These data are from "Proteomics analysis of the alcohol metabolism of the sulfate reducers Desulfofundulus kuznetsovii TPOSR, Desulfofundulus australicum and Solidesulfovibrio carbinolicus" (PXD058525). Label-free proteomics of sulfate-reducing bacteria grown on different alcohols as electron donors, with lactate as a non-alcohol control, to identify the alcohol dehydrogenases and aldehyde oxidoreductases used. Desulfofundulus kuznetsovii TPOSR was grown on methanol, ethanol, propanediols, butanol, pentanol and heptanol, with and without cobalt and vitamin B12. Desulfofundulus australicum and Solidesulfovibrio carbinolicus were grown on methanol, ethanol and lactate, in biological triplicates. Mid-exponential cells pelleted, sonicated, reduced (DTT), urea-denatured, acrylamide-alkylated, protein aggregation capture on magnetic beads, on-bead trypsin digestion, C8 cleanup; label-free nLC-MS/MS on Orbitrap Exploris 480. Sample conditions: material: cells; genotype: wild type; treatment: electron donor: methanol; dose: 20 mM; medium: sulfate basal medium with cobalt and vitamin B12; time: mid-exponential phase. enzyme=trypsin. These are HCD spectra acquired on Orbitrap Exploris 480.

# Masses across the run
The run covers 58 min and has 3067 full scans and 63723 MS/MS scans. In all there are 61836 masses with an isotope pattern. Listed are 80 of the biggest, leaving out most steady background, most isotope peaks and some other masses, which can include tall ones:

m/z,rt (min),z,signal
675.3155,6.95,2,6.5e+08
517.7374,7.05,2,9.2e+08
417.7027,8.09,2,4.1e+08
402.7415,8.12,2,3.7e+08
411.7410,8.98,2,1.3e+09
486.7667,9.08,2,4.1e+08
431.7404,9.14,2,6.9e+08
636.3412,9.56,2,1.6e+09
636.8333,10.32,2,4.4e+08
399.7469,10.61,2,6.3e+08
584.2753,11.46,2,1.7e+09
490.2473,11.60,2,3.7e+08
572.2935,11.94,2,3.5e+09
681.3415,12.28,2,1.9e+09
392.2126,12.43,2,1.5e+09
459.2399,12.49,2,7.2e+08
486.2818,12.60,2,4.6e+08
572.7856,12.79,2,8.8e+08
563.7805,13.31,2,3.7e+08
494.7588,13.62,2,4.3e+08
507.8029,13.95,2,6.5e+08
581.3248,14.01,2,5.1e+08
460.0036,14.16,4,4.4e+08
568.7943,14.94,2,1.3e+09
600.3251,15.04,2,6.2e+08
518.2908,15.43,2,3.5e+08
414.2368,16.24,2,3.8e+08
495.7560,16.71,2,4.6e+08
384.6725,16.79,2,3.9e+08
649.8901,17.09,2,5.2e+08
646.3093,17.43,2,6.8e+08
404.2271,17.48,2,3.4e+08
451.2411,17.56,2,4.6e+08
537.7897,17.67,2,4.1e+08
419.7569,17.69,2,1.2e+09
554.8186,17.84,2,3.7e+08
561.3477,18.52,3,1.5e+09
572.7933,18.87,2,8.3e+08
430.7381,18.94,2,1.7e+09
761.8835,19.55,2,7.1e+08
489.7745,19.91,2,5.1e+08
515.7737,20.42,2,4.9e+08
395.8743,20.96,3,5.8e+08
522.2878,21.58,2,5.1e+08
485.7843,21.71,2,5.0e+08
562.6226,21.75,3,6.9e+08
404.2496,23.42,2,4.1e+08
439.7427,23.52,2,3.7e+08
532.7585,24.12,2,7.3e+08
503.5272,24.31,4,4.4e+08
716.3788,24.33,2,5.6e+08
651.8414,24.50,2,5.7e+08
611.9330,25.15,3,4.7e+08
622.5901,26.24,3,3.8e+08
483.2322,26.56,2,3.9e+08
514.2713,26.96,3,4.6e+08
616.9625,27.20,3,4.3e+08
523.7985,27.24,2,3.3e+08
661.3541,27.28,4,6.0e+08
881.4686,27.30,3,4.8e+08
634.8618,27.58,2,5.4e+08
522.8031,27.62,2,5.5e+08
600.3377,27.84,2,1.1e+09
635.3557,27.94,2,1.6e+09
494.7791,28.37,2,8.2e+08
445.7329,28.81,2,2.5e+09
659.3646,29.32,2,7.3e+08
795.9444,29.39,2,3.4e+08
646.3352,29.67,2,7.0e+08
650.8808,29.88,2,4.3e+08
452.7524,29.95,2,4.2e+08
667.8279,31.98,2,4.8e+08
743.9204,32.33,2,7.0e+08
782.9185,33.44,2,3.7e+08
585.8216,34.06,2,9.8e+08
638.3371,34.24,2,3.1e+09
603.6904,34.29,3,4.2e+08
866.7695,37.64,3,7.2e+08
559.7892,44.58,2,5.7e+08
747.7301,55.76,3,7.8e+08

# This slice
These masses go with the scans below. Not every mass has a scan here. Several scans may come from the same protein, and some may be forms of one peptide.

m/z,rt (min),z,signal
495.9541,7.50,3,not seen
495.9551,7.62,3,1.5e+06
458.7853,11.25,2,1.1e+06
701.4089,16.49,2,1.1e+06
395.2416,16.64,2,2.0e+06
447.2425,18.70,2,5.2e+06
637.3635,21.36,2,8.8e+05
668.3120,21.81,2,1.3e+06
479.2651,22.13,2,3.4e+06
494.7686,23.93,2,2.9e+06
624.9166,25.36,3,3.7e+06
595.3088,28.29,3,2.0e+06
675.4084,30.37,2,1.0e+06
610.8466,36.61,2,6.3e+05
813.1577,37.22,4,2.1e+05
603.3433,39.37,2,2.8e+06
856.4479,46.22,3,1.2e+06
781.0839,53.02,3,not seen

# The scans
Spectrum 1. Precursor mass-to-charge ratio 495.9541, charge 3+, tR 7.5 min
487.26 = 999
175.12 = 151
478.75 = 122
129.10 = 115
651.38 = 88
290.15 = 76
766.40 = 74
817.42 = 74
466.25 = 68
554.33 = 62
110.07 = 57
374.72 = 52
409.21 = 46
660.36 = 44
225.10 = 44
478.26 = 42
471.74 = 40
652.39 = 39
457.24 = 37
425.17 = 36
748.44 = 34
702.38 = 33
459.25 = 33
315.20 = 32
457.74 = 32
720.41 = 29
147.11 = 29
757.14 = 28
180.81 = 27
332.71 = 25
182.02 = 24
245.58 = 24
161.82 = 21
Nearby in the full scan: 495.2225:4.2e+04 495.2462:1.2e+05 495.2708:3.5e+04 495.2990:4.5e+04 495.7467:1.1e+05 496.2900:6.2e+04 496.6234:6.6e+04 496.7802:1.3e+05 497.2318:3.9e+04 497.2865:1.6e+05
First choice: KPKPGETPPPAAPAK - 90%
Source protein: Penicillin-binding protein (C3Y92_04585, A0A4P6HHR4, Solidesulfovibrio carbinolicus)
What each peak is:
487.26 = 999 = ?
175.12 = 151 = ?
478.75 = 122 = ?
129.10 = 115 = y1-H2O
651.38 = 88 = y7
290.15 = 76 = ?
766.40 = 74 = ?
817.42 = 74 = ?
466.25 = 68 = ?
554.33 = 62 = y6
110.07 = 57 = ?
374.72 = 52 = y8²⁺
409.21 = 46 = ?
660.36 = 44 = ?
225.10 = 44 = ?
478.26 = 42 = ?
471.74 = 40 = ?
652.39 = 39 = ?
457.24 = 37 = ?
425.17 = 36 = ?
748.44 = 34 = y8
702.38 = 33 = ?
459.25 = 33 = ?
315.20 = 32 = y3
457.74 = 32 = ?
720.41 = 29 = b7-H2O
147.11 = 29 = y1
757.14 = 28 = ?
180.81 = 27 = ?
332.71 = 25 = ?
182.02 = 24 = ?
245.58 = 24 = ?
161.82 = 21 = ?

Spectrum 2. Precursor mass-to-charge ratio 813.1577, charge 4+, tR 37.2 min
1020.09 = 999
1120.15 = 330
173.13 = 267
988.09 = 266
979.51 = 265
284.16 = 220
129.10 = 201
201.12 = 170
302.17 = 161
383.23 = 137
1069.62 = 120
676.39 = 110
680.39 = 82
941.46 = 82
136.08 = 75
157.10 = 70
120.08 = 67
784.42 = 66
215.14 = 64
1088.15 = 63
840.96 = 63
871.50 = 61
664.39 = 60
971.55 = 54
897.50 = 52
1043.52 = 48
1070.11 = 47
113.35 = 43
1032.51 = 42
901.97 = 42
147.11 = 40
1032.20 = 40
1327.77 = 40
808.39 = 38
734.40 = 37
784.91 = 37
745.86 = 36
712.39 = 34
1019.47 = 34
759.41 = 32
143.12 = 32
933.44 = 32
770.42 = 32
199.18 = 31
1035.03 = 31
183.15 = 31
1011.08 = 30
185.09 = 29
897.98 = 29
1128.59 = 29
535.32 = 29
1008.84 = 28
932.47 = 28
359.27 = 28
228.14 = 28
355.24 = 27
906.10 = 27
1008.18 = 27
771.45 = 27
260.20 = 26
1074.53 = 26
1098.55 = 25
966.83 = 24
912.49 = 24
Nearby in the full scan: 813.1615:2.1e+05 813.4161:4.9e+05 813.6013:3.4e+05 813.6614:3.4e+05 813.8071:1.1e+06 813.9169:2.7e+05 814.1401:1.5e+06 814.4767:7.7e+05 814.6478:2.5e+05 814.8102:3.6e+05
First choice: GVASIMDEEQEKAFFTDPNAPLGKGEDLLK - 90%
Source protein: Penicillin-binding protein (C3Y92_04585, A0A4P6HHR4, Solidesulfovibrio carbinolicus)
What each peak is:
1020.09 = 999 = ?
1120.15 = 330 = ?
173.13 = 267 = ?
988.09 = 266 = ?
979.51 = 265 = ?
284.16 = 220 = ?
129.10 = 201 = a2
201.12 = 170 = ?
302.17 = 161 = ?
383.23 = 137 = ?
1069.62 = 120 = y10
676.39 = 110 = y13²⁺
680.39 = 82 = ?
941.46 = 82 = y25³⁺
136.08 = 75 = ?
157.10 = 70 = b2
120.08 = 67 = imm F
784.42 = 66 = y15²⁺
215.14 = 64 = ?
1088.15 = 63 = ?
840.96 = 63 = ?
871.50 = 61 = ?
664.39 = 60 = ?
971.55 = 54 = ?
897.50 = 52 = ?
1043.52 = 48 = ?
1070.11 = 47 = ?
113.35 = 43 = ?
1032.51 = 42 = ?
901.97 = 42 = ?
147.11 = 40 = y1
1032.20 = 40 = ?
1327.77 = 40 = ?
808.39 = 38 = ?
734.40 = 37 = ?
784.91 = 37 = ?
745.86 = 36 = ?
712.39 = 34 = ?
1019.47 = 34 = ?
759.41 = 32 = ?
143.12 = 32 = ?
933.44 = 32 = ?
770.42 = 32 = ?
199.18 = 31 = ?
1035.03 = 31 = ?
183.15 = 31 = ?
1011.08 = 30 = ?
185.09 = 29 = ?
897.98 = 29 = ?
1128.59 = 29 = ?
535.32 = 29 = y10²⁺
1008.84 = 28 = ?
932.47 = 28 = ?
359.27 = 28 = ?
228.14 = 28 = b3
355.24 = 27 = ?
906.10 = 27 = ?
1008.18 = 27 = y27³⁺
771.45 = 27 = ?
260.20 = 26 = y2
1074.53 = 26 = ?
1098.55 = 25 = ?
966.83 = 24 = ?
912.49 = 24 = ?

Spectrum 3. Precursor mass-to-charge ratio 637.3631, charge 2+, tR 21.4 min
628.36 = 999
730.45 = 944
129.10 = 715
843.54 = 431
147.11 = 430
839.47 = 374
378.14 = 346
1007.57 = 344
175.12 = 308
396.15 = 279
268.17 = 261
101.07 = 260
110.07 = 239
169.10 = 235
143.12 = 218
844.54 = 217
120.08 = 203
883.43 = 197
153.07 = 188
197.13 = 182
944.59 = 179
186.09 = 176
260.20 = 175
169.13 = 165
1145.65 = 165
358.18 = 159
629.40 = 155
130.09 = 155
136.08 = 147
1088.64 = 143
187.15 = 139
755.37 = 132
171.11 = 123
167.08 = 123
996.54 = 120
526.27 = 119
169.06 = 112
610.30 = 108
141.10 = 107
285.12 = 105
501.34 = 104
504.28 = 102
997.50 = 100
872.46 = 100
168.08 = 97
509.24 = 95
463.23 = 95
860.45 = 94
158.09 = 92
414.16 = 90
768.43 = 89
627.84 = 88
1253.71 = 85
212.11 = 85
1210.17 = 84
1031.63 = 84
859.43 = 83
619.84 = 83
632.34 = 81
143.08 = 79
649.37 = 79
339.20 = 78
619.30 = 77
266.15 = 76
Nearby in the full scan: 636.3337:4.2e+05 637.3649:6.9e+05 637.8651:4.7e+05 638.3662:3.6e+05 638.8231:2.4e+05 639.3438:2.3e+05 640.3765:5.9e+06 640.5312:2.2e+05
First choice: QGGSTITQQIIK - 99%
Source protein: Penicillin-binding protein (C3Y92_04585, A0A4P6HHR4, Solidesulfovibrio carbinolicus)
What each peak is:
628.36 = 999 = prec-H2O²⁺
730.45 = 944 = y6
129.10 = 715 = y1-H2O
843.54 = 431 = y7
147.11 = 430 = y1
839.47 = 374 = ?
378.14 = 346 = ?
1007.57 = 344 = ?
175.12 = 308 = ?
396.15 = 279 = ?
268.17 = 261 = ?
101.07 = 260 = a1
110.07 = 239 = ?
169.10 = 235 = ?
143.12 = 218 = ?
844.54 = 217 = ?
120.08 = 203 = ?
883.43 = 197 = b9-H2O
153.07 = 188 = ?
197.13 = 182 = ?
944.59 = 179 = y8
186.09 = 176 = b2
260.20 = 175 = y2
169.13 = 165 = ?
1145.65 = 165 = y11
358.18 = 159 = ?
629.40 = 155 = y5
130.09 = 155 = y1-NH3
136.08 = 147 = ?
1088.64 = 143 = y10
187.15 = 139 = ?
755.37 = 132 = b8-H2O
171.11 = 123 = ?
167.08 = 123 = ?
996.54 = 120 = ?
526.27 = 119 = b6-H2O
169.06 = 112 = b2-NH3
610.30 = 108 = ?
141.10 = 107 = ?
285.12 = 105 = ?
501.34 = 104 = y4
504.28 = 102 = ?
997.50 = 100 = b10-NH3
872.46 = 100 = ?
168.08 = 97 = b2-H2O
509.24 = 95 = ?
463.23 = 95 = ?
860.45 = 94 = ?
158.09 = 92 = a2
414.16 = 90 = b5-NH3
768.43 = 89 = ?
627.84 = 88 = ?
1253.71 = 85 = ?
212.11 = 85 = ?
1210.17 = 84 = ?
1031.63 = 84 = y9
859.43 = 83 = ?
619.84 = 83 = ?
632.34 = 81 = ?
143.08 = 79 = ?
649.37 = 79 = ?
339.20 = 78 = ?
619.30 = 77 = ?
266.15 = 76 = ?

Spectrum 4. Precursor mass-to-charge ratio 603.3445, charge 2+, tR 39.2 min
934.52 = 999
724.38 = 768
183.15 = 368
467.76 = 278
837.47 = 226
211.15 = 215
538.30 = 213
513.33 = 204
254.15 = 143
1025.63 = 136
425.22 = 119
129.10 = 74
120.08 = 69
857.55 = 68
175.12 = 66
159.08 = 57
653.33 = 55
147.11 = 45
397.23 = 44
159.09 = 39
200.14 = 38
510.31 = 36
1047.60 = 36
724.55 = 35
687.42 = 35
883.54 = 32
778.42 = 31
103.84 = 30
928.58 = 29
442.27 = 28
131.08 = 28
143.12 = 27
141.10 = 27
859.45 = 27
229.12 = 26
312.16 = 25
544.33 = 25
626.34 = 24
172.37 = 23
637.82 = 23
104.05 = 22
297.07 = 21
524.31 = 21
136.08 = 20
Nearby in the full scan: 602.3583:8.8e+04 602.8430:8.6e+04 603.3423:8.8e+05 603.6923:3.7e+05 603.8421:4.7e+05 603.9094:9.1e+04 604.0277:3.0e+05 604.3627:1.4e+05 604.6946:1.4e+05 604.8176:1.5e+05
First choice: ASLPIWLSYR - 99%
Source protein: Penicillin-binding protein (C3Y92_04585, A0A4P6HHR4, Solidesulfovibrio carbinolicus)
What each peak is:
934.52 = 999 = y7
724.38 = 768 = y5
183.15 = 368 = int LP-CO
467.76 = 278 = y7²⁺
837.47 = 226 = y6
211.15 = 215 = int LP
538.30 = 213 = y4
513.33 = 204 = ?
254.15 = 143 = b3-H2O
1025.63 = 136 = ?
425.22 = 119 = y3
129.10 = 74 = ?
120.08 = 69 = ?
857.55 = 68 = ?
175.12 = 66 = y1
159.08 = 57 = b2
653.33 = 55 = ?
147.11 = 45 = ?
397.23 = 44 = int PIW
159.09 = 39 = imm W
200.14 = 38 = ?
510.31 = 36 = int LPIW
1047.60 = 36 = y8
724.55 = 35 = ?
687.42 = 35 = ?
883.54 = 32 = ?
778.42 = 31 = ?
103.84 = 30 = ?
928.58 = 29 = ?
442.27 = 28 = ?
131.08 = 28 = a2
143.12 = 27 = ?
141.10 = 27 = ?
859.45 = 27 = ?
229.12 = 26 = ?
312.16 = 25 = ?
544.33 = 25 = ?
626.34 = 24 = ?
172.37 = 23 = ?
637.82 = 23 = ?
104.05 = 22 = ?
297.07 = 21 = ?
524.31 = 21 = y8²⁺
136.08 = 20 = imm Y

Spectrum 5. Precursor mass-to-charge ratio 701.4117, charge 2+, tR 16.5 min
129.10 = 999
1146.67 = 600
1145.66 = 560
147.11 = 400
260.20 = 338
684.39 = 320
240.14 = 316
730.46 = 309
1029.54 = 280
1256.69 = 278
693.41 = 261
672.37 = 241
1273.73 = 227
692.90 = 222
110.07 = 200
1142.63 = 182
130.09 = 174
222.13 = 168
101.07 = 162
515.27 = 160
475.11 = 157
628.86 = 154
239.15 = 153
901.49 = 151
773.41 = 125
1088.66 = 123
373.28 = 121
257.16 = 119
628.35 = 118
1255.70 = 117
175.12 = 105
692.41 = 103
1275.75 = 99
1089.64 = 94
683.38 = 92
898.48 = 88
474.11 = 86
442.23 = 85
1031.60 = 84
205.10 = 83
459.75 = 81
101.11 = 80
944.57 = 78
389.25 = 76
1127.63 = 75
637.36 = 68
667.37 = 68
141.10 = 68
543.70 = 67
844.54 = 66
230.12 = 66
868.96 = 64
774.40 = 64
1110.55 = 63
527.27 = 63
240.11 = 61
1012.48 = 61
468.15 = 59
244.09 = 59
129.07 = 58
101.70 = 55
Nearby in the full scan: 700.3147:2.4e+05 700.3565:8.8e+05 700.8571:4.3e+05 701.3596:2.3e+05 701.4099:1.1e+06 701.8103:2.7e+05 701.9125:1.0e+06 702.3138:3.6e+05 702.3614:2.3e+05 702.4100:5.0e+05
Relative to scan 3, the neutral mass is about 128.10 Da heavier. The peaks in common include scan 3's y1, y2, y6, y8, y9 and y11.
First choice: KQGGSTITQQIIK - 99%
Source protein: Penicillin-binding protein (C3Y92_04585, A0A4P6HHR4, Solidesulfovibrio carbinolicus)
What each peak is:
129.10 = 999 = y1-H2O
1146.67 = 600 = y11 13C
1145.66 = 560 = y11
147.11 = 400 = y1
260.20 = 338 = y2
684.39 = 320 = ?
240.14 = 316 = b2-NH3
730.46 = 309 = y6
1029.54 = 280 = b10
1256.69 = 278 = y12-NH3
693.41 = 261 = prec-NH3²⁺ 13C
672.37 = 241 = b7
1273.73 = 227 = y12
692.90 = 222 = prec-NH3²⁺
110.07 = 200 = ?
1142.63 = 182 = b11
130.09 = 174 = y1-NH3
222.13 = 168 = ?
101.07 = 162 = imm Q
515.27 = 160 = b10²⁺
475.11 = 157 = ?
628.86 = 154 = ?
239.15 = 153 = b2-H2O
901.49 = 151 = b9
773.41 = 125 = b8
1088.66 = 123 = ?
373.28 = 121 = y3
257.16 = 119 = b2
628.35 = 118 = b12²⁺
1255.70 = 117 = b12
175.12 = 105 = ?
692.41 = 103 = prec-H2O²⁺
1275.75 = 99 = ?
1089.64 = 94 = ?
683.38 = 92 = ?
898.48 = 88 = ?
474.11 = 86 = ?
442.23 = 85 = b9-H2O²⁺
1031.60 = 84 = y9
205.10 = 83 = ?
459.75 = 81 = ?
101.11 = 80 = a1
944.57 = 78 = y8
389.25 = 76 = ?
1127.63 = 75 = y11-H2O
637.36 = 68 = y12²⁺
667.37 = 68 = ?
141.10 = 68 = ?
543.70 = 67 = ?
844.54 = 66 = ?
230.12 = 66 = int TQ
868.96 = 64 = ?
774.40 = 64 = ?
1110.55 = 63 = ?
527.27 = 63 = ?
240.11 = 61 = ?
1012.48 = 61 = ?
468.15 = 59 = ?
244.09 = 59 = ?
129.07 = 58 = ?
101.70 = 55 = ?

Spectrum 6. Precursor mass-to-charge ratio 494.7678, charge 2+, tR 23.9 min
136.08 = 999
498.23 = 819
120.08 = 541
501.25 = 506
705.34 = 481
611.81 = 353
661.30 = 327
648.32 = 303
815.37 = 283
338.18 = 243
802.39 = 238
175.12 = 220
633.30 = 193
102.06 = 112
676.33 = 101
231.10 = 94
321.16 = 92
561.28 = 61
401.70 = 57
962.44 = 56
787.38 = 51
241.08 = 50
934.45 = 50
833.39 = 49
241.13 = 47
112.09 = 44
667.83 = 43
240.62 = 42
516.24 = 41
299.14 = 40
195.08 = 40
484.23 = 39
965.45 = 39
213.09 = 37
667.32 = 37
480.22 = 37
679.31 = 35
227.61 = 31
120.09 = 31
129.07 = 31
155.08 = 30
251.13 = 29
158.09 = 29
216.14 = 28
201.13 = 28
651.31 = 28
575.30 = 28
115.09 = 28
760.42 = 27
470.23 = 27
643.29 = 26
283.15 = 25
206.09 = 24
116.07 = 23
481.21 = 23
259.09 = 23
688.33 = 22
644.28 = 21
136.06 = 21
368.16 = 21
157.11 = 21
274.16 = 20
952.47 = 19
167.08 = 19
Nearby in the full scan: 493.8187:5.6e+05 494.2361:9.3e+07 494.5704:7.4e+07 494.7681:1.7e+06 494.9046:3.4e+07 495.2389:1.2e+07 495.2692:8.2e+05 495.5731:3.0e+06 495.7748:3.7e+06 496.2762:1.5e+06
First choice: no peptide assigned
A peptide near this m/z would explain some peaks: EETRYPGFYYR, 3+, precursor 494.24. Ions: y1 175.12, b2 259.09, y2 338.18, y3 501.25, b4 516.24, y4 648.32, b5 679.31, y5 705.34, y6 802.39, y7 965.45

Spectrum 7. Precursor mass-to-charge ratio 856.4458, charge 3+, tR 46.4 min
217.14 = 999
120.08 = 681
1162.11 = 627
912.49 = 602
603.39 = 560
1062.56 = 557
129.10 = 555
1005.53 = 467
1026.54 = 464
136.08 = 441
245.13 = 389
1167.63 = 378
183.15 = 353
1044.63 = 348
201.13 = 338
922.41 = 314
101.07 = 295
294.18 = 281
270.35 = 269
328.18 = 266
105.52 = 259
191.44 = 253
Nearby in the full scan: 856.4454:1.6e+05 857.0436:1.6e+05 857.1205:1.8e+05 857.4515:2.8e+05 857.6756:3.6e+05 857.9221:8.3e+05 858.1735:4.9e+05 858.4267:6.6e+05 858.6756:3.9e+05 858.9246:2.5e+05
First choice: MLAQNWISQAQHDAAVAEPLVFK - 90%
Source protein: Penicillin-binding protein (C3Y92_04585, A0A4P6HHR4, Solidesulfovibrio carbinolicus)
What each peak is:
217.14 = 999 = a2
120.08 = 681 = imm F
1162.11 = 627 = y21²⁺
912.49 = 602 = y17²⁺
603.39 = 560 = y5
1062.56 = 557 = y19²⁺
129.10 = 555 = y1-H2O
1005.53 = 467 = y18²⁺
1026.54 = 464 = ?
136.08 = 441 = ?
245.13 = 389 = b2
1167.63 = 378 = ?
183.15 = 353 = ?
1044.63 = 348 = y10
201.13 = 338 = int IS
922.41 = 314 = ?
101.07 = 295 = imm Q
294.18 = 281 = y2
270.35 = 269 = ?
328.18 = 266 = ?
105.52 = 259 = ?
191.44 = 253 = ?

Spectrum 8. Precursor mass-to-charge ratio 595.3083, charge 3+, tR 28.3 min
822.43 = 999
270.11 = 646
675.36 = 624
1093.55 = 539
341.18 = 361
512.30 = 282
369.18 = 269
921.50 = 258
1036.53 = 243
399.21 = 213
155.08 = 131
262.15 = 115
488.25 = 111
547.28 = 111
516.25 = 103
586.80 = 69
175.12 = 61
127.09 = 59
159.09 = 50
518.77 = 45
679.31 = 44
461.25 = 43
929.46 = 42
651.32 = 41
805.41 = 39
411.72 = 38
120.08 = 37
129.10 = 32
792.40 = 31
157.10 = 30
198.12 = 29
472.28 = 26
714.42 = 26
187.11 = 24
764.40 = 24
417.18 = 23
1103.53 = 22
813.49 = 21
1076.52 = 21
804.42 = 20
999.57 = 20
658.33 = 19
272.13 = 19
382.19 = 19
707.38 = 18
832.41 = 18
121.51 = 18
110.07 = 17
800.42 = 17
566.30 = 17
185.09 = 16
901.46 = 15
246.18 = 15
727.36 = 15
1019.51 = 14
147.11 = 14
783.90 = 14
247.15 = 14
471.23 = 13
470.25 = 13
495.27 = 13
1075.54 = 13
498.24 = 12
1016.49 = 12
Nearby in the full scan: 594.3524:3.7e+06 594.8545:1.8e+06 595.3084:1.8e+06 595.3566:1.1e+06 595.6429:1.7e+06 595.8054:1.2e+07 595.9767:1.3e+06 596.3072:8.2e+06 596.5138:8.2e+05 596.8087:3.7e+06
First choice: SPWGEEVWVNKPEVK - 90%
Source protein: Penicillin-binding protein (C3Y92_04585, A0A4P6HHR4, Solidesulfovibrio carbinolicus)
What each peak is:
822.43 = 999 = ?
270.11 = 646 = ?
675.36 = 624 = ?
1093.55 = 539 = ?
341.18 = 361 = ?
512.30 = 282 = ?
369.18 = 269 = ?
921.50 = 258 = ?
1036.53 = 243 = ?
399.21 = 213 = ?
155.08 = 131 = ?
262.15 = 115 = ?
488.25 = 111 = ?
547.28 = 111 = ?
516.25 = 103 = ?
586.80 = 69 = ?
175.12 = 61 = ?
127.09 = 59 = ?
159.09 = 50 = imm W
518.77 = 45 = ?
679.31 = 44 = ?
461.25 = 43 = ?
929.46 = 42 = ?
651.32 = 41 = ?
805.41 = 39 = ?
411.72 = 38 = ?
120.08 = 37 = ?
129.10 = 32 = y1-H2O
792.40 = 31 = ?
157.10 = 30 = a2
198.12 = 29 = ?
472.28 = 26 = y4
714.42 = 26 = y6
187.11 = 24 = ?
764.40 = 24 = ?
417.18 = 23 = ?
1103.53 = 22 = ?
813.49 = 21 = y7
1076.52 = 21 = ?
804.42 = 20 = ?
999.57 = 20 = y8
658.33 = 19 = ?
272.13 = 19 = ?
382.19 = 19 = ?
707.38 = 18 = y12²⁺
832.41 = 18 = ?
121.51 = 18 = ?
110.07 = 17 = ?
800.42 = 17 = y13²⁺
566.30 = 17 = y14³⁺
185.09 = 16 = b2
901.46 = 15 = ?
246.18 = 15 = y2
727.36 = 15 = ?
1019.51 = 14 = ?
147.11 = 14 = y1
783.90 = 14 = ?
247.15 = 14 = ?
471.23 = 13 = ?
470.25 = 13 = ?
495.27 = 13 = ?
1075.54 = 13 = ?
498.24 = 12 = ?
1016.49 = 12 = ?

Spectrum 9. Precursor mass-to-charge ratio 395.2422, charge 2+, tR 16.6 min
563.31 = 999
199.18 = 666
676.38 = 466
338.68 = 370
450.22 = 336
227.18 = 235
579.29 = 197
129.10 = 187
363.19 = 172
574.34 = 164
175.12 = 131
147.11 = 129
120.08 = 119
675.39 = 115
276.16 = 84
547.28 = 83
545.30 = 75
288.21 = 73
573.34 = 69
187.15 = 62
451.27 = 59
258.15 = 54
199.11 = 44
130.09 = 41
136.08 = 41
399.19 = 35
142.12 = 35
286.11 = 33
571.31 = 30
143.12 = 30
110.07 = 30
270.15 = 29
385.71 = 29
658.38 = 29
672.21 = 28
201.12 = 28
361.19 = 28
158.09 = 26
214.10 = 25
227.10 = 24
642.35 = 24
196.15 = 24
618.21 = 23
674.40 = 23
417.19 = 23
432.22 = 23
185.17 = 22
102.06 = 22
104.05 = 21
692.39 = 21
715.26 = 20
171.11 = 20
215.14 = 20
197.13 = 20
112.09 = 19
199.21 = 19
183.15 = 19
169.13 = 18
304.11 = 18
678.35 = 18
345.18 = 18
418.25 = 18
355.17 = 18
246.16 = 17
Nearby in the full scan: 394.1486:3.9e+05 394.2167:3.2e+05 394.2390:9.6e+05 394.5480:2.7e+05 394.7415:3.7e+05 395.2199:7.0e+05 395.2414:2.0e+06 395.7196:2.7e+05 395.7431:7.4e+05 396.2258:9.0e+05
First choice: LLLSSEK - 99%
Source protein: Penicillin-binding protein (C3Y92_04585, A0A4P6HHR4, Solidesulfovibrio carbinolicus)
What each peak is:
563.31 = 999 = y5
199.18 = 666 = a2
676.38 = 466 = ?
338.68 = 370 = ?
450.22 = 336 = y4
227.18 = 235 = b2
579.29 = 197 = ?
129.10 = 187 = y1-H2O
363.19 = 172 = y3
574.34 = 164 = ?
175.12 = 131 = ?
147.11 = 129 = y1
120.08 = 119 = ?
675.39 = 115 = ?
276.16 = 84 = y2
547.28 = 83 = ?
545.30 = 75 = y5-H2O
288.21 = 73 = ?
573.34 = 69 = ?
187.15 = 62 = ?
451.27 = 59 = ?
258.15 = 54 = y2-H2O
199.11 = 44 = ?
130.09 = 41 = y1-NH3
136.08 = 41 = ?
399.19 = 35 = ?
142.12 = 35 = ?
286.11 = 33 = ?
571.31 = 30 = ?
143.12 = 30 = ?
110.07 = 30 = ?
270.15 = 29 = ?
385.71 = 29 = ?
658.38 = 29 = y6-H2O
672.21 = 28 = ?
201.12 = 28 = int LS
361.19 = 28 = ?
158.09 = 26 = ?
214.10 = 25 = ?
227.10 = 24 = ?
642.35 = 24 = ?
196.15 = 24 = ?
618.21 = 23 = ?
674.40 = 23 = ?
417.19 = 23 = ?
432.22 = 23 = ?
185.17 = 22 = ?
102.06 = 22 = imm E
104.05 = 21 = ?
692.39 = 21 = ?
715.26 = 20 = ?
171.11 = 20 = ?
215.14 = 20 = ?
197.13 = 20 = ?
112.09 = 19 = ?
199.21 = 19 = ?
183.15 = 19 = ?
169.13 = 18 = ?
304.11 = 18 = ?
678.35 = 18 = ?
345.18 = 18 = y3-H2O
418.25 = 18 = ?
355.17 = 18 = ?
246.16 = 17 = ?

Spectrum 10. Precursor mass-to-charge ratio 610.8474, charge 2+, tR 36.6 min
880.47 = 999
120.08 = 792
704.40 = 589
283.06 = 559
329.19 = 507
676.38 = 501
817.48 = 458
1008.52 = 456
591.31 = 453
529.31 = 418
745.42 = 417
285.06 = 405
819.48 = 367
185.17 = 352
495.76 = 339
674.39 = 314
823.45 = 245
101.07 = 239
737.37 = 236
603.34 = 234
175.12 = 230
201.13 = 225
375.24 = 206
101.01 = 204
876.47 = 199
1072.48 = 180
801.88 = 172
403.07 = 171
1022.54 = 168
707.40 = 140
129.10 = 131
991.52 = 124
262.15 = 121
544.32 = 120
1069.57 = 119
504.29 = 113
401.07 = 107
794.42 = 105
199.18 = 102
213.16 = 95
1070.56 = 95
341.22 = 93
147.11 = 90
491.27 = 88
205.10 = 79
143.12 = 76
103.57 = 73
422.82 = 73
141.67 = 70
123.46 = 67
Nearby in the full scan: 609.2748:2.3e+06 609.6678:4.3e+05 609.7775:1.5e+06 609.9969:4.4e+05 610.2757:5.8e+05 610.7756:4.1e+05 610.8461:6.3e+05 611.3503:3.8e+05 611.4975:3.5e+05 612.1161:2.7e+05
First choice: VLQGFFSIPGR - 99%
Source protein: Membrane biogenesis protein (C3Y92_01100, A0A4P6HXD2, Solidesulfovibrio carbinolicus)
What each peak is:
880.47 = 999 = y8
120.08 = 792 = imm F
704.40 = 589 = ?
283.06 = 559 = ?
329.19 = 507 = y3
676.38 = 501 = y6
817.48 = 458 = ?
1008.52 = 456 = y9
591.31 = 453 = ?
529.31 = 418 = y5
745.42 = 417 = ?
285.06 = 405 = ?
819.48 = 367 = ?
185.17 = 352 = a2
495.76 = 339 = y9-H2O²⁺
674.39 = 314 = ?
823.45 = 245 = y7
101.07 = 239 = imm Q
737.37 = 236 = ?
603.34 = 234 = ?
175.12 = 230 = y1
201.13 = 225 = int SI
375.24 = 206 = ?
101.01 = 204 = ?
876.47 = 199 = ?
1072.48 = 180 = ?
801.88 = 172 = ?
403.07 = 171 = ?
1022.54 = 168 = ?
707.40 = 140 = ?
129.10 = 131 = ?
991.52 = 124 = y9-NH3
262.15 = 121 = ?
544.32 = 120 = ?
1069.57 = 119 = ?
504.29 = 113 = ?
401.07 = 107 = ?
794.42 = 105 = ?
199.18 = 102 = ?
213.16 = 95 = b2
1070.56 = 95 = ?
341.22 = 93 = b3
147.11 = 90 = ?
491.27 = 88 = ?
205.10 = 79 = ?
143.12 = 76 = ?
103.57 = 73 = ?
422.82 = 73 = ?
141.67 = 70 = ?
123.46 = 67 = ?

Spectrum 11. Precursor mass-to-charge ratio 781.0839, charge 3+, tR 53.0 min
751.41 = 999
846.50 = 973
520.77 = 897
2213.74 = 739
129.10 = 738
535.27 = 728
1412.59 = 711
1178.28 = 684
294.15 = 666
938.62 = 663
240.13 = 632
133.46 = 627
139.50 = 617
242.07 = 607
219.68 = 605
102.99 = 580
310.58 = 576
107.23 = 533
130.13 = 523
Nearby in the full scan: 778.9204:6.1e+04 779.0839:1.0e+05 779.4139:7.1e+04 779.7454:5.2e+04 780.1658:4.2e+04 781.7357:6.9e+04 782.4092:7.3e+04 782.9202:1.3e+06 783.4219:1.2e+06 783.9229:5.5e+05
First choice: unknown

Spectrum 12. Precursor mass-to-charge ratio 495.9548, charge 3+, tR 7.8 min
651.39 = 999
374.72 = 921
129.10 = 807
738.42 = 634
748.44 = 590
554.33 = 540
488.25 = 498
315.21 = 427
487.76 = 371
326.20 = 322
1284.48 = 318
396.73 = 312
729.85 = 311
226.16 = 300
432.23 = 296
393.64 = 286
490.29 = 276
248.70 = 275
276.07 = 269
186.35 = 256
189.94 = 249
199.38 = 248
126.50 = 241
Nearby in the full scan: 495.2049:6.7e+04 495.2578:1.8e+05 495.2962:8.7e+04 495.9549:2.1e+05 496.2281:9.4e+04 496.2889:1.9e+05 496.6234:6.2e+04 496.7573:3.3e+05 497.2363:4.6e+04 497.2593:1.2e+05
The same precursor as scan 1 and at about the same time. The peaks in common include that scan's y3, y6, y7, y8 and y8²⁺.
First choice: KPKPGETPPPAAPAK - 90%
Source protein: Penicillin-binding protein (C3Y92_04585, A0A4P6HHR4, Solidesulfovibrio carbinolicus)
What each peak is:
651.39 = 999 = y7
374.72 = 921 = y8²⁺
129.10 = 807 = y1-H2O
738.42 = 634 = b7
748.44 = 590 = y8
554.33 = 540 = y6
488.25 = 498 = ?
315.21 = 427 = y3
487.76 = 371 = ?
326.20 = 322 = y7²⁺
1284.48 = 318 = ?
396.73 = 312 = ?
729.85 = 311 = ?
226.16 = 300 = b2
432.23 = 296 = ?
393.64 = 286 = ?
490.29 = 276 = prec-NH3³⁺
248.70 = 275 = ?
276.07 = 269 = ?
186.35 = 256 = ?
189.94 = 249 = ?
199.38 = 248 = ?
126.50 = 241 = ?

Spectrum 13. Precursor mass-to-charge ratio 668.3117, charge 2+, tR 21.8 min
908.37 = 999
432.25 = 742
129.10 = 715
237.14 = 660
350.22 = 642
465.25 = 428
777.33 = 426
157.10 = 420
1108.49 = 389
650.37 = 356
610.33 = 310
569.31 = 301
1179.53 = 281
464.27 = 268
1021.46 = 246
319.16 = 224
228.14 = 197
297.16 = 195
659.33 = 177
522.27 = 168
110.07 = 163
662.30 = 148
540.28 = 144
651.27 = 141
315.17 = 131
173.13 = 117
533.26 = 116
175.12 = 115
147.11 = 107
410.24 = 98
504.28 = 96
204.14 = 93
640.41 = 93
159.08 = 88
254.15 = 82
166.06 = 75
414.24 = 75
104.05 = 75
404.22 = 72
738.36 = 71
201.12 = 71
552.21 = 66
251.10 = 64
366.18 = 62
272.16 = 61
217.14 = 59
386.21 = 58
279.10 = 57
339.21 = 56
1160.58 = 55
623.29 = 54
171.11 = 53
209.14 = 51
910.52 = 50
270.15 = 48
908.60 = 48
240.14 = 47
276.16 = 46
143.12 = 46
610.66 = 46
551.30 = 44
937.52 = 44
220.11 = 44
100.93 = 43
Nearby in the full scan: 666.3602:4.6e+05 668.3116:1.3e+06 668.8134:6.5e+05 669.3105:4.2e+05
Against scan 2, the neutral mass is about 1913.99 Da lighter. Recurring here: that scan's b2, b3 and y1.
First choice: GVASIMDEEQEK - 99%
Source protein: Penicillin-binding protein (C3Y92_04585, A0A4P6HHR4, Solidesulfovibrio carbinolicus)
What each peak is:
908.37 = 999 = y7
432.25 = 742 = ?
129.10 = 715 = a2
237.14 = 660 = ?
350.22 = 642 = ?
465.25 = 428 = ?
777.33 = 426 = y6
157.10 = 420 = b2
1108.49 = 389 = y9
650.37 = 356 = ?
610.33 = 310 = ?
569.31 = 301 = ?
1179.53 = 281 = y10
464.27 = 268 = ?
1021.46 = 246 = y8
319.16 = 224 = ?
228.14 = 197 = b3
297.16 = 195 = b4-H2O
659.33 = 177 = ?
522.27 = 168 = ?
110.07 = 163 = ?
662.30 = 148 = y5
540.28 = 144 = ?
651.27 = 141 = ?
315.17 = 131 = b4
173.13 = 117 = int SI-CO
533.26 = 116 = y4
175.12 = 115 = ?
147.11 = 107 = y1
410.24 = 98 = b5-H2O
504.28 = 96 = ?
204.14 = 93 = ?
640.41 = 93 = ?
159.08 = 88 = int AS
254.15 = 82 = int ASI-H2O
166.06 = 75 = ?
414.24 = 75 = ?
104.05 = 75 = imm M
404.22 = 72 = y3
738.36 = 71 = ?
201.12 = 71 = int SI
552.21 = 66 = ?
251.10 = 64 = ?
366.18 = 62 = ?
272.16 = 61 = int ASI
217.14 = 59 = ?
386.21 = 58 = y3-H2O
279.10 = 57 = ?
339.21 = 56 = ?
1160.58 = 55 = ?
623.29 = 54 = ?
171.11 = 53 = int VA
209.14 = 51 = ?
910.52 = 50 = ?
270.15 = 48 = ?
908.60 = 48 = ?
240.14 = 47 = ?
276.16 = 46 = y2
143.12 = 46 = int VA-CO
610.66 = 46 = ?
551.30 = 44 = ?
937.52 = 44 = ?
220.11 = 44 = ?
100.93 = 43 = ?

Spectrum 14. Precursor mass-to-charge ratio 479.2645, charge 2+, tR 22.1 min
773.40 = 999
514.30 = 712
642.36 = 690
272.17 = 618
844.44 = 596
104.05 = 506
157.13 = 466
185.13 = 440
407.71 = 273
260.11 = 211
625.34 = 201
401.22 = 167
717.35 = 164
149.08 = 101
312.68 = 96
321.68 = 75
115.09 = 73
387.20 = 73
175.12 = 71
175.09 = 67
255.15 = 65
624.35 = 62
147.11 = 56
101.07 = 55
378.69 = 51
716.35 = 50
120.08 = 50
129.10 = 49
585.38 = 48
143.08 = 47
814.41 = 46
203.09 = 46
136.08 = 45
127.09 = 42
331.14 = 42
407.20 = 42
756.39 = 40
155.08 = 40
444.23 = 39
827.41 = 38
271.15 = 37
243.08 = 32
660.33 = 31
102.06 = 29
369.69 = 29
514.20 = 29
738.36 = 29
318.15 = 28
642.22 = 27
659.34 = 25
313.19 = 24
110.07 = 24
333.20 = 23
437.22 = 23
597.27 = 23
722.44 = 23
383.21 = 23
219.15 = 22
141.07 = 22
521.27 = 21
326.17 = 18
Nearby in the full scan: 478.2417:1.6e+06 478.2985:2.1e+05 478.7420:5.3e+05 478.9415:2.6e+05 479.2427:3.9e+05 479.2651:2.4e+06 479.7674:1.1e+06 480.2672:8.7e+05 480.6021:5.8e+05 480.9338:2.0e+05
First choice: LAMQLEPR - 99%
Source protein: Penicillin-binding protein (C3Y92_04585, A0A4P6HHR4, Solidesulfovibrio carbinolicus)
What each peak is:
773.40 = 999 = y6
514.30 = 712 = y4
642.36 = 690 = y5
272.17 = 618 = y2
844.44 = 596 = y7
104.05 = 506 = imm M
157.13 = 466 = a2
185.13 = 440 = b2
407.71 = 273 = ?
260.11 = 211 = int MQ
625.34 = 201 = y5-NH3
401.22 = 167 = y3
717.35 = 164 = ?
149.08 = 101 = ?
312.68 = 96 = y5-H2O²⁺
321.68 = 75 = y5²⁺
115.09 = 73 = ?
387.20 = 73 = y6²⁺
175.12 = 71 = y1
175.09 = 67 = int AM-CO
255.15 = 65 = y2-NH3
624.35 = 62 = y5-H2O
147.11 = 56 = ?
101.07 = 55 = imm Q
378.69 = 51 = y6-NH3²⁺
716.35 = 50 = ?
120.08 = 50 = ?
129.10 = 49 = ?
585.38 = 48 = ?
143.08 = 47 = ?
814.41 = 46 = ?
203.09 = 46 = int AM
136.08 = 45 = ?
127.09 = 42 = ?
331.14 = 42 = int AMQ
407.20 = 42 = ?
756.39 = 40 = ?
155.08 = 40 = ?
444.23 = 39 = b4
827.41 = 38 = y7-NH3
271.15 = 37 = ?
243.08 = 32 = ?
660.33 = 31 = ?
102.06 = 29 = imm E
369.69 = 29 = ?
514.20 = 29 = ?
738.36 = 29 = ?
318.15 = 28 = ?
642.22 = 27 = ?
659.34 = 25 = ?
313.19 = 24 = ?
110.07 = 24 = ?
333.20 = 23 = ?
437.22 = 23 = ?
597.27 = 23 = ?
722.44 = 23 = ?
383.21 = 23 = y3-H2O
219.15 = 22 = ?
141.07 = 22 = ?
521.27 = 21 = ?
326.17 = 18 = ?

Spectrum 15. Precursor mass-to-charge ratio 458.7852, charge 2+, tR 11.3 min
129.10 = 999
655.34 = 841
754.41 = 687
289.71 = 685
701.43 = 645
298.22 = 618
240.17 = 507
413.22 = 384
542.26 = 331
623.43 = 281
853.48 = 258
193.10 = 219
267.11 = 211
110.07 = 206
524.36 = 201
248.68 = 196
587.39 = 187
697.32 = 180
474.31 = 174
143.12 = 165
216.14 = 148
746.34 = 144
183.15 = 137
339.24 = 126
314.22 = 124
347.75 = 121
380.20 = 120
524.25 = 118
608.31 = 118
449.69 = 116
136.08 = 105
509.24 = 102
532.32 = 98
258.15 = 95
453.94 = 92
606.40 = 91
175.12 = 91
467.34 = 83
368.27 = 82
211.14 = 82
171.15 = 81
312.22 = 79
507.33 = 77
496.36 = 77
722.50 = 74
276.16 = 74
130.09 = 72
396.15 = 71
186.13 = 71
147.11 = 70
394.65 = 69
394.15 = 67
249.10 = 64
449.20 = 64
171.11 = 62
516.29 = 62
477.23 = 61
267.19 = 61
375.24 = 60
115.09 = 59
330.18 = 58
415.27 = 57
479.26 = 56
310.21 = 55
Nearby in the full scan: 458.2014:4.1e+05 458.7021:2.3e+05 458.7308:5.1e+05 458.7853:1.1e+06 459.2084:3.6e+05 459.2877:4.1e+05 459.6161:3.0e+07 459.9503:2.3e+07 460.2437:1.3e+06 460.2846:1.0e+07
First choice: SKNLVTVR - 90%
Source protein: Penicillin-binding protein (C3Y92_04585, A0A4P6HHR4, Solidesulfovibrio carbinolicus)
What each peak is:
129.10 = 999 = ?
655.34 = 841 = ?
754.41 = 687 = ?
289.71 = 685 = ?
701.43 = 645 = y6
298.22 = 618 = ?
240.17 = 507 = ?
413.22 = 384 = ?
542.26 = 331 = ?
623.43 = 281 = ?
853.48 = 258 = ?
193.10 = 219 = ?
267.11 = 211 = ?
110.07 = 206 = ?
524.36 = 201 = ?
248.68 = 196 = ?
587.39 = 187 = y5
697.32 = 180 = ?
474.31 = 174 = y4
143.12 = 165 = ?
216.14 = 148 = b2
746.34 = 144 = ?
183.15 = 137 = ?
339.24 = 126 = ?
314.22 = 124 = ?
347.75 = 121 = ?
380.20 = 120 = ?
524.25 = 118 = ?
608.31 = 118 = ?
449.69 = 116 = ?
136.08 = 105 = ?
509.24 = 102 = ?
532.32 = 98 = ?
258.15 = 95 = ?
453.94 = 92 = ?
606.40 = 91 = ?
175.12 = 91 = y1
467.34 = 83 = ?
368.27 = 82 = ?
211.14 = 82 = ?
171.15 = 81 = ?
312.22 = 79 = ?
507.33 = 77 = ?
496.36 = 77 = ?
722.50 = 74 = ?
276.16 = 74 = ?
130.09 = 72 = ?
396.15 = 71 = ?
186.13 = 71 = ?
147.11 = 70 = ?
394.65 = 69 = ?
394.15 = 67 = ?
249.10 = 64 = ?
449.20 = 64 = ?
171.11 = 62 = ?
516.29 = 62 = ?
477.23 = 61 = ?
267.19 = 61 = ?
375.24 = 60 = y3
115.09 = 59 = ?
330.18 = 58 = b3
415.27 = 57 = y7²⁺
479.26 = 56 = ?
310.21 = 55 = ?
Further peaks fit a co-eluting peptide: KGKPIVVLEHEK, 3+, precursor 459.62. Ions: y1 147.11, b2 186.13, y2 276.16, b3 314.22, y3 413.22, b5 524.36, y4 542.26, b6 623.43, y5 655.34, b7 722.50, y6 754.41, y7 853.48

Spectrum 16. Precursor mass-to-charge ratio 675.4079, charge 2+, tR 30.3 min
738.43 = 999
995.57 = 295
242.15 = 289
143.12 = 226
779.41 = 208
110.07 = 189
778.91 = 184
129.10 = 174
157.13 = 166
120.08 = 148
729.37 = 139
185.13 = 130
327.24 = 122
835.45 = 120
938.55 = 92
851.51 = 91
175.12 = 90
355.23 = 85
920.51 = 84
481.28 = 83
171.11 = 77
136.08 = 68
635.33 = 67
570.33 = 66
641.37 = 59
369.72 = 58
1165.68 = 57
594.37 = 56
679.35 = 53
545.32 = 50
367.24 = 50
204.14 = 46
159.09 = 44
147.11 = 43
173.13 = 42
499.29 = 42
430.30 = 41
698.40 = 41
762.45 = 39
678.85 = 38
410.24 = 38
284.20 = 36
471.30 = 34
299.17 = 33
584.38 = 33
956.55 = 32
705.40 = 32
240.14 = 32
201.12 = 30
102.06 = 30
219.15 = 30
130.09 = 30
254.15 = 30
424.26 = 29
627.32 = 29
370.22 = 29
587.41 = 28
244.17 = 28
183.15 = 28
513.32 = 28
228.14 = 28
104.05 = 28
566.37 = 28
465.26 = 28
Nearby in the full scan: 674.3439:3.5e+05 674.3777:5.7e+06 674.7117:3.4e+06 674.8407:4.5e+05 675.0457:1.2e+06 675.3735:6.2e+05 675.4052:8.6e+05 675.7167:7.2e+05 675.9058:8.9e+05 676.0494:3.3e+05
First choice: ALGLGSLPAGPVAAR - 90%
Source protein: Membrane biogenesis protein (C3Y92_01100, A0A4P6HXD2, Solidesulfovibrio carbinolicus)
What each peak is:
738.43 = 999 = y8
995.57 = 295 = y11
242.15 = 289 = b3
143.12 = 226 = int LG-CO
779.41 = 208 = ?
110.07 = 189 = ?
778.91 = 184 = ?
129.10 = 174 = ?
157.13 = 166 = a2
120.08 = 148 = ?
729.37 = 139 = ?
185.13 = 130 = b2
327.24 = 122 = a4
835.45 = 120 = ?
938.55 = 92 = y10
851.51 = 91 = y9
175.12 = 90 = y1
355.23 = 85 = b4
920.51 = 84 = ?
481.28 = 83 = b6-H2O
171.11 = 77 = int LG
136.08 = 68 = ?
635.33 = 67 = ?
570.33 = 66 = y6
641.37 = 59 = y7
369.72 = 58 = y8²⁺
1165.68 = 57 = y13
594.37 = 56 = b7-H2O
679.35 = 53 = ?
545.32 = 50 = ?
367.24 = 50 = ?
204.14 = 46 = ?
159.09 = 44 = ?
147.11 = 43 = ?
173.13 = 42 = int SL-CO
499.29 = 42 = b6
430.30 = 41 = ?
698.40 = 41 = ?
762.45 = 39 = ?
678.85 = 38 = ?
410.24 = 38 = ?
284.20 = 36 = int LGL
471.30 = 34 = a6
299.17 = 33 = ?
584.38 = 33 = ?
956.55 = 32 = ?
705.40 = 32 = ?
240.14 = 32 = ?
201.12 = 30 = int SL
102.06 = 30 = ?
219.15 = 30 = ?
130.09 = 30 = ?
254.15 = 30 = int GPV
424.26 = 29 = ?
627.32 = 29 = ?
370.22 = 29 = ?
587.41 = 28 = ?
244.17 = 28 = ?
183.15 = 28 = ?
513.32 = 28 = y5
228.14 = 28 = int GLG
104.05 = 28 = ?
566.37 = 28 = ?
465.26 = 28 = ?

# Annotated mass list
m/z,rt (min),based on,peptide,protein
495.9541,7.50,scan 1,KPKPGETPPPAAPAK,Penicillin-binding protein (A0A4P6HHR4)
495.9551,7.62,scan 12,KPKPGETPPPAAPAK,Penicillin-binding protein (A0A4P6HHR4)
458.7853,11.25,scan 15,SKNLVTVR,Penicillin-binding protein (A0A4P6HHR4)
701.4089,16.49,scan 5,KQGGSTITQQIIK,Penicillin-binding protein (A0A4P6HHR4)
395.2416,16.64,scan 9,LLLSSEK,Penicillin-binding protein (A0A4P6HHR4)
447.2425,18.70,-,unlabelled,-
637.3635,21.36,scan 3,QGGSTITQQIIK,Penicillin-binding protein (A0A4P6HHR4)
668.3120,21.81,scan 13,GVASIMDEEQEK,Penicillin-binding protein (A0A4P6HHR4)
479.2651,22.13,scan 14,LAMQLEPR,Penicillin-binding protein (A0A4P6HHR4)
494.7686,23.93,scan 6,unlabelled,-
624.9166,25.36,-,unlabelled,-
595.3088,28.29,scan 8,SPWGEEVWVNKPEVK,Penicillin-binding protein (A0A4P6HHR4)
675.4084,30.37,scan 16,ALGLGSLPAGPVAAR,Membrane biogenesis protein (A0A4P6HXD2)
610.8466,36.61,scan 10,VLQGFFSIPGR,Membrane biogenesis protein (A0A4P6HXD2)
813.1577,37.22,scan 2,GVASIMDEEQEKAFFTDPNAPLGKGEDLLK,Penicillin-binding protein (A0A4P6HHR4)
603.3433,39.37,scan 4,ASLPIWLSYR,Penicillin-binding protein (A0A4P6HHR4)
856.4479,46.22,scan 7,MLAQNWISQAQHDAAVAEPLVFK,Penicillin-binding protein (A0A4P6HHR4)
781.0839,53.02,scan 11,unlabelled,-

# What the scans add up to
- Scans 1, 2, 3, 4, 5, 7, 8, 9, 12, 13, 14 and 15: 11 peptides of Penicillin-binding protein (C3Y92_04585, A0A4P6HHR4, Solidesulfovibrio carbinolicus). These scans cover residues 116-128, 130-136, 230-252, 430-444, 452-459, 559-566, 631-645, 724-733 and 770-799 of its 802 residues.
- Scans 10 and 16: 2 peptides of Membrane biogenesis protein (C3Y92_01100, A0A4P6HXD2, Solidesulfovibrio carbinolicus). These scans cover residues 541-555 and 1223-1233 of its 1244 residues.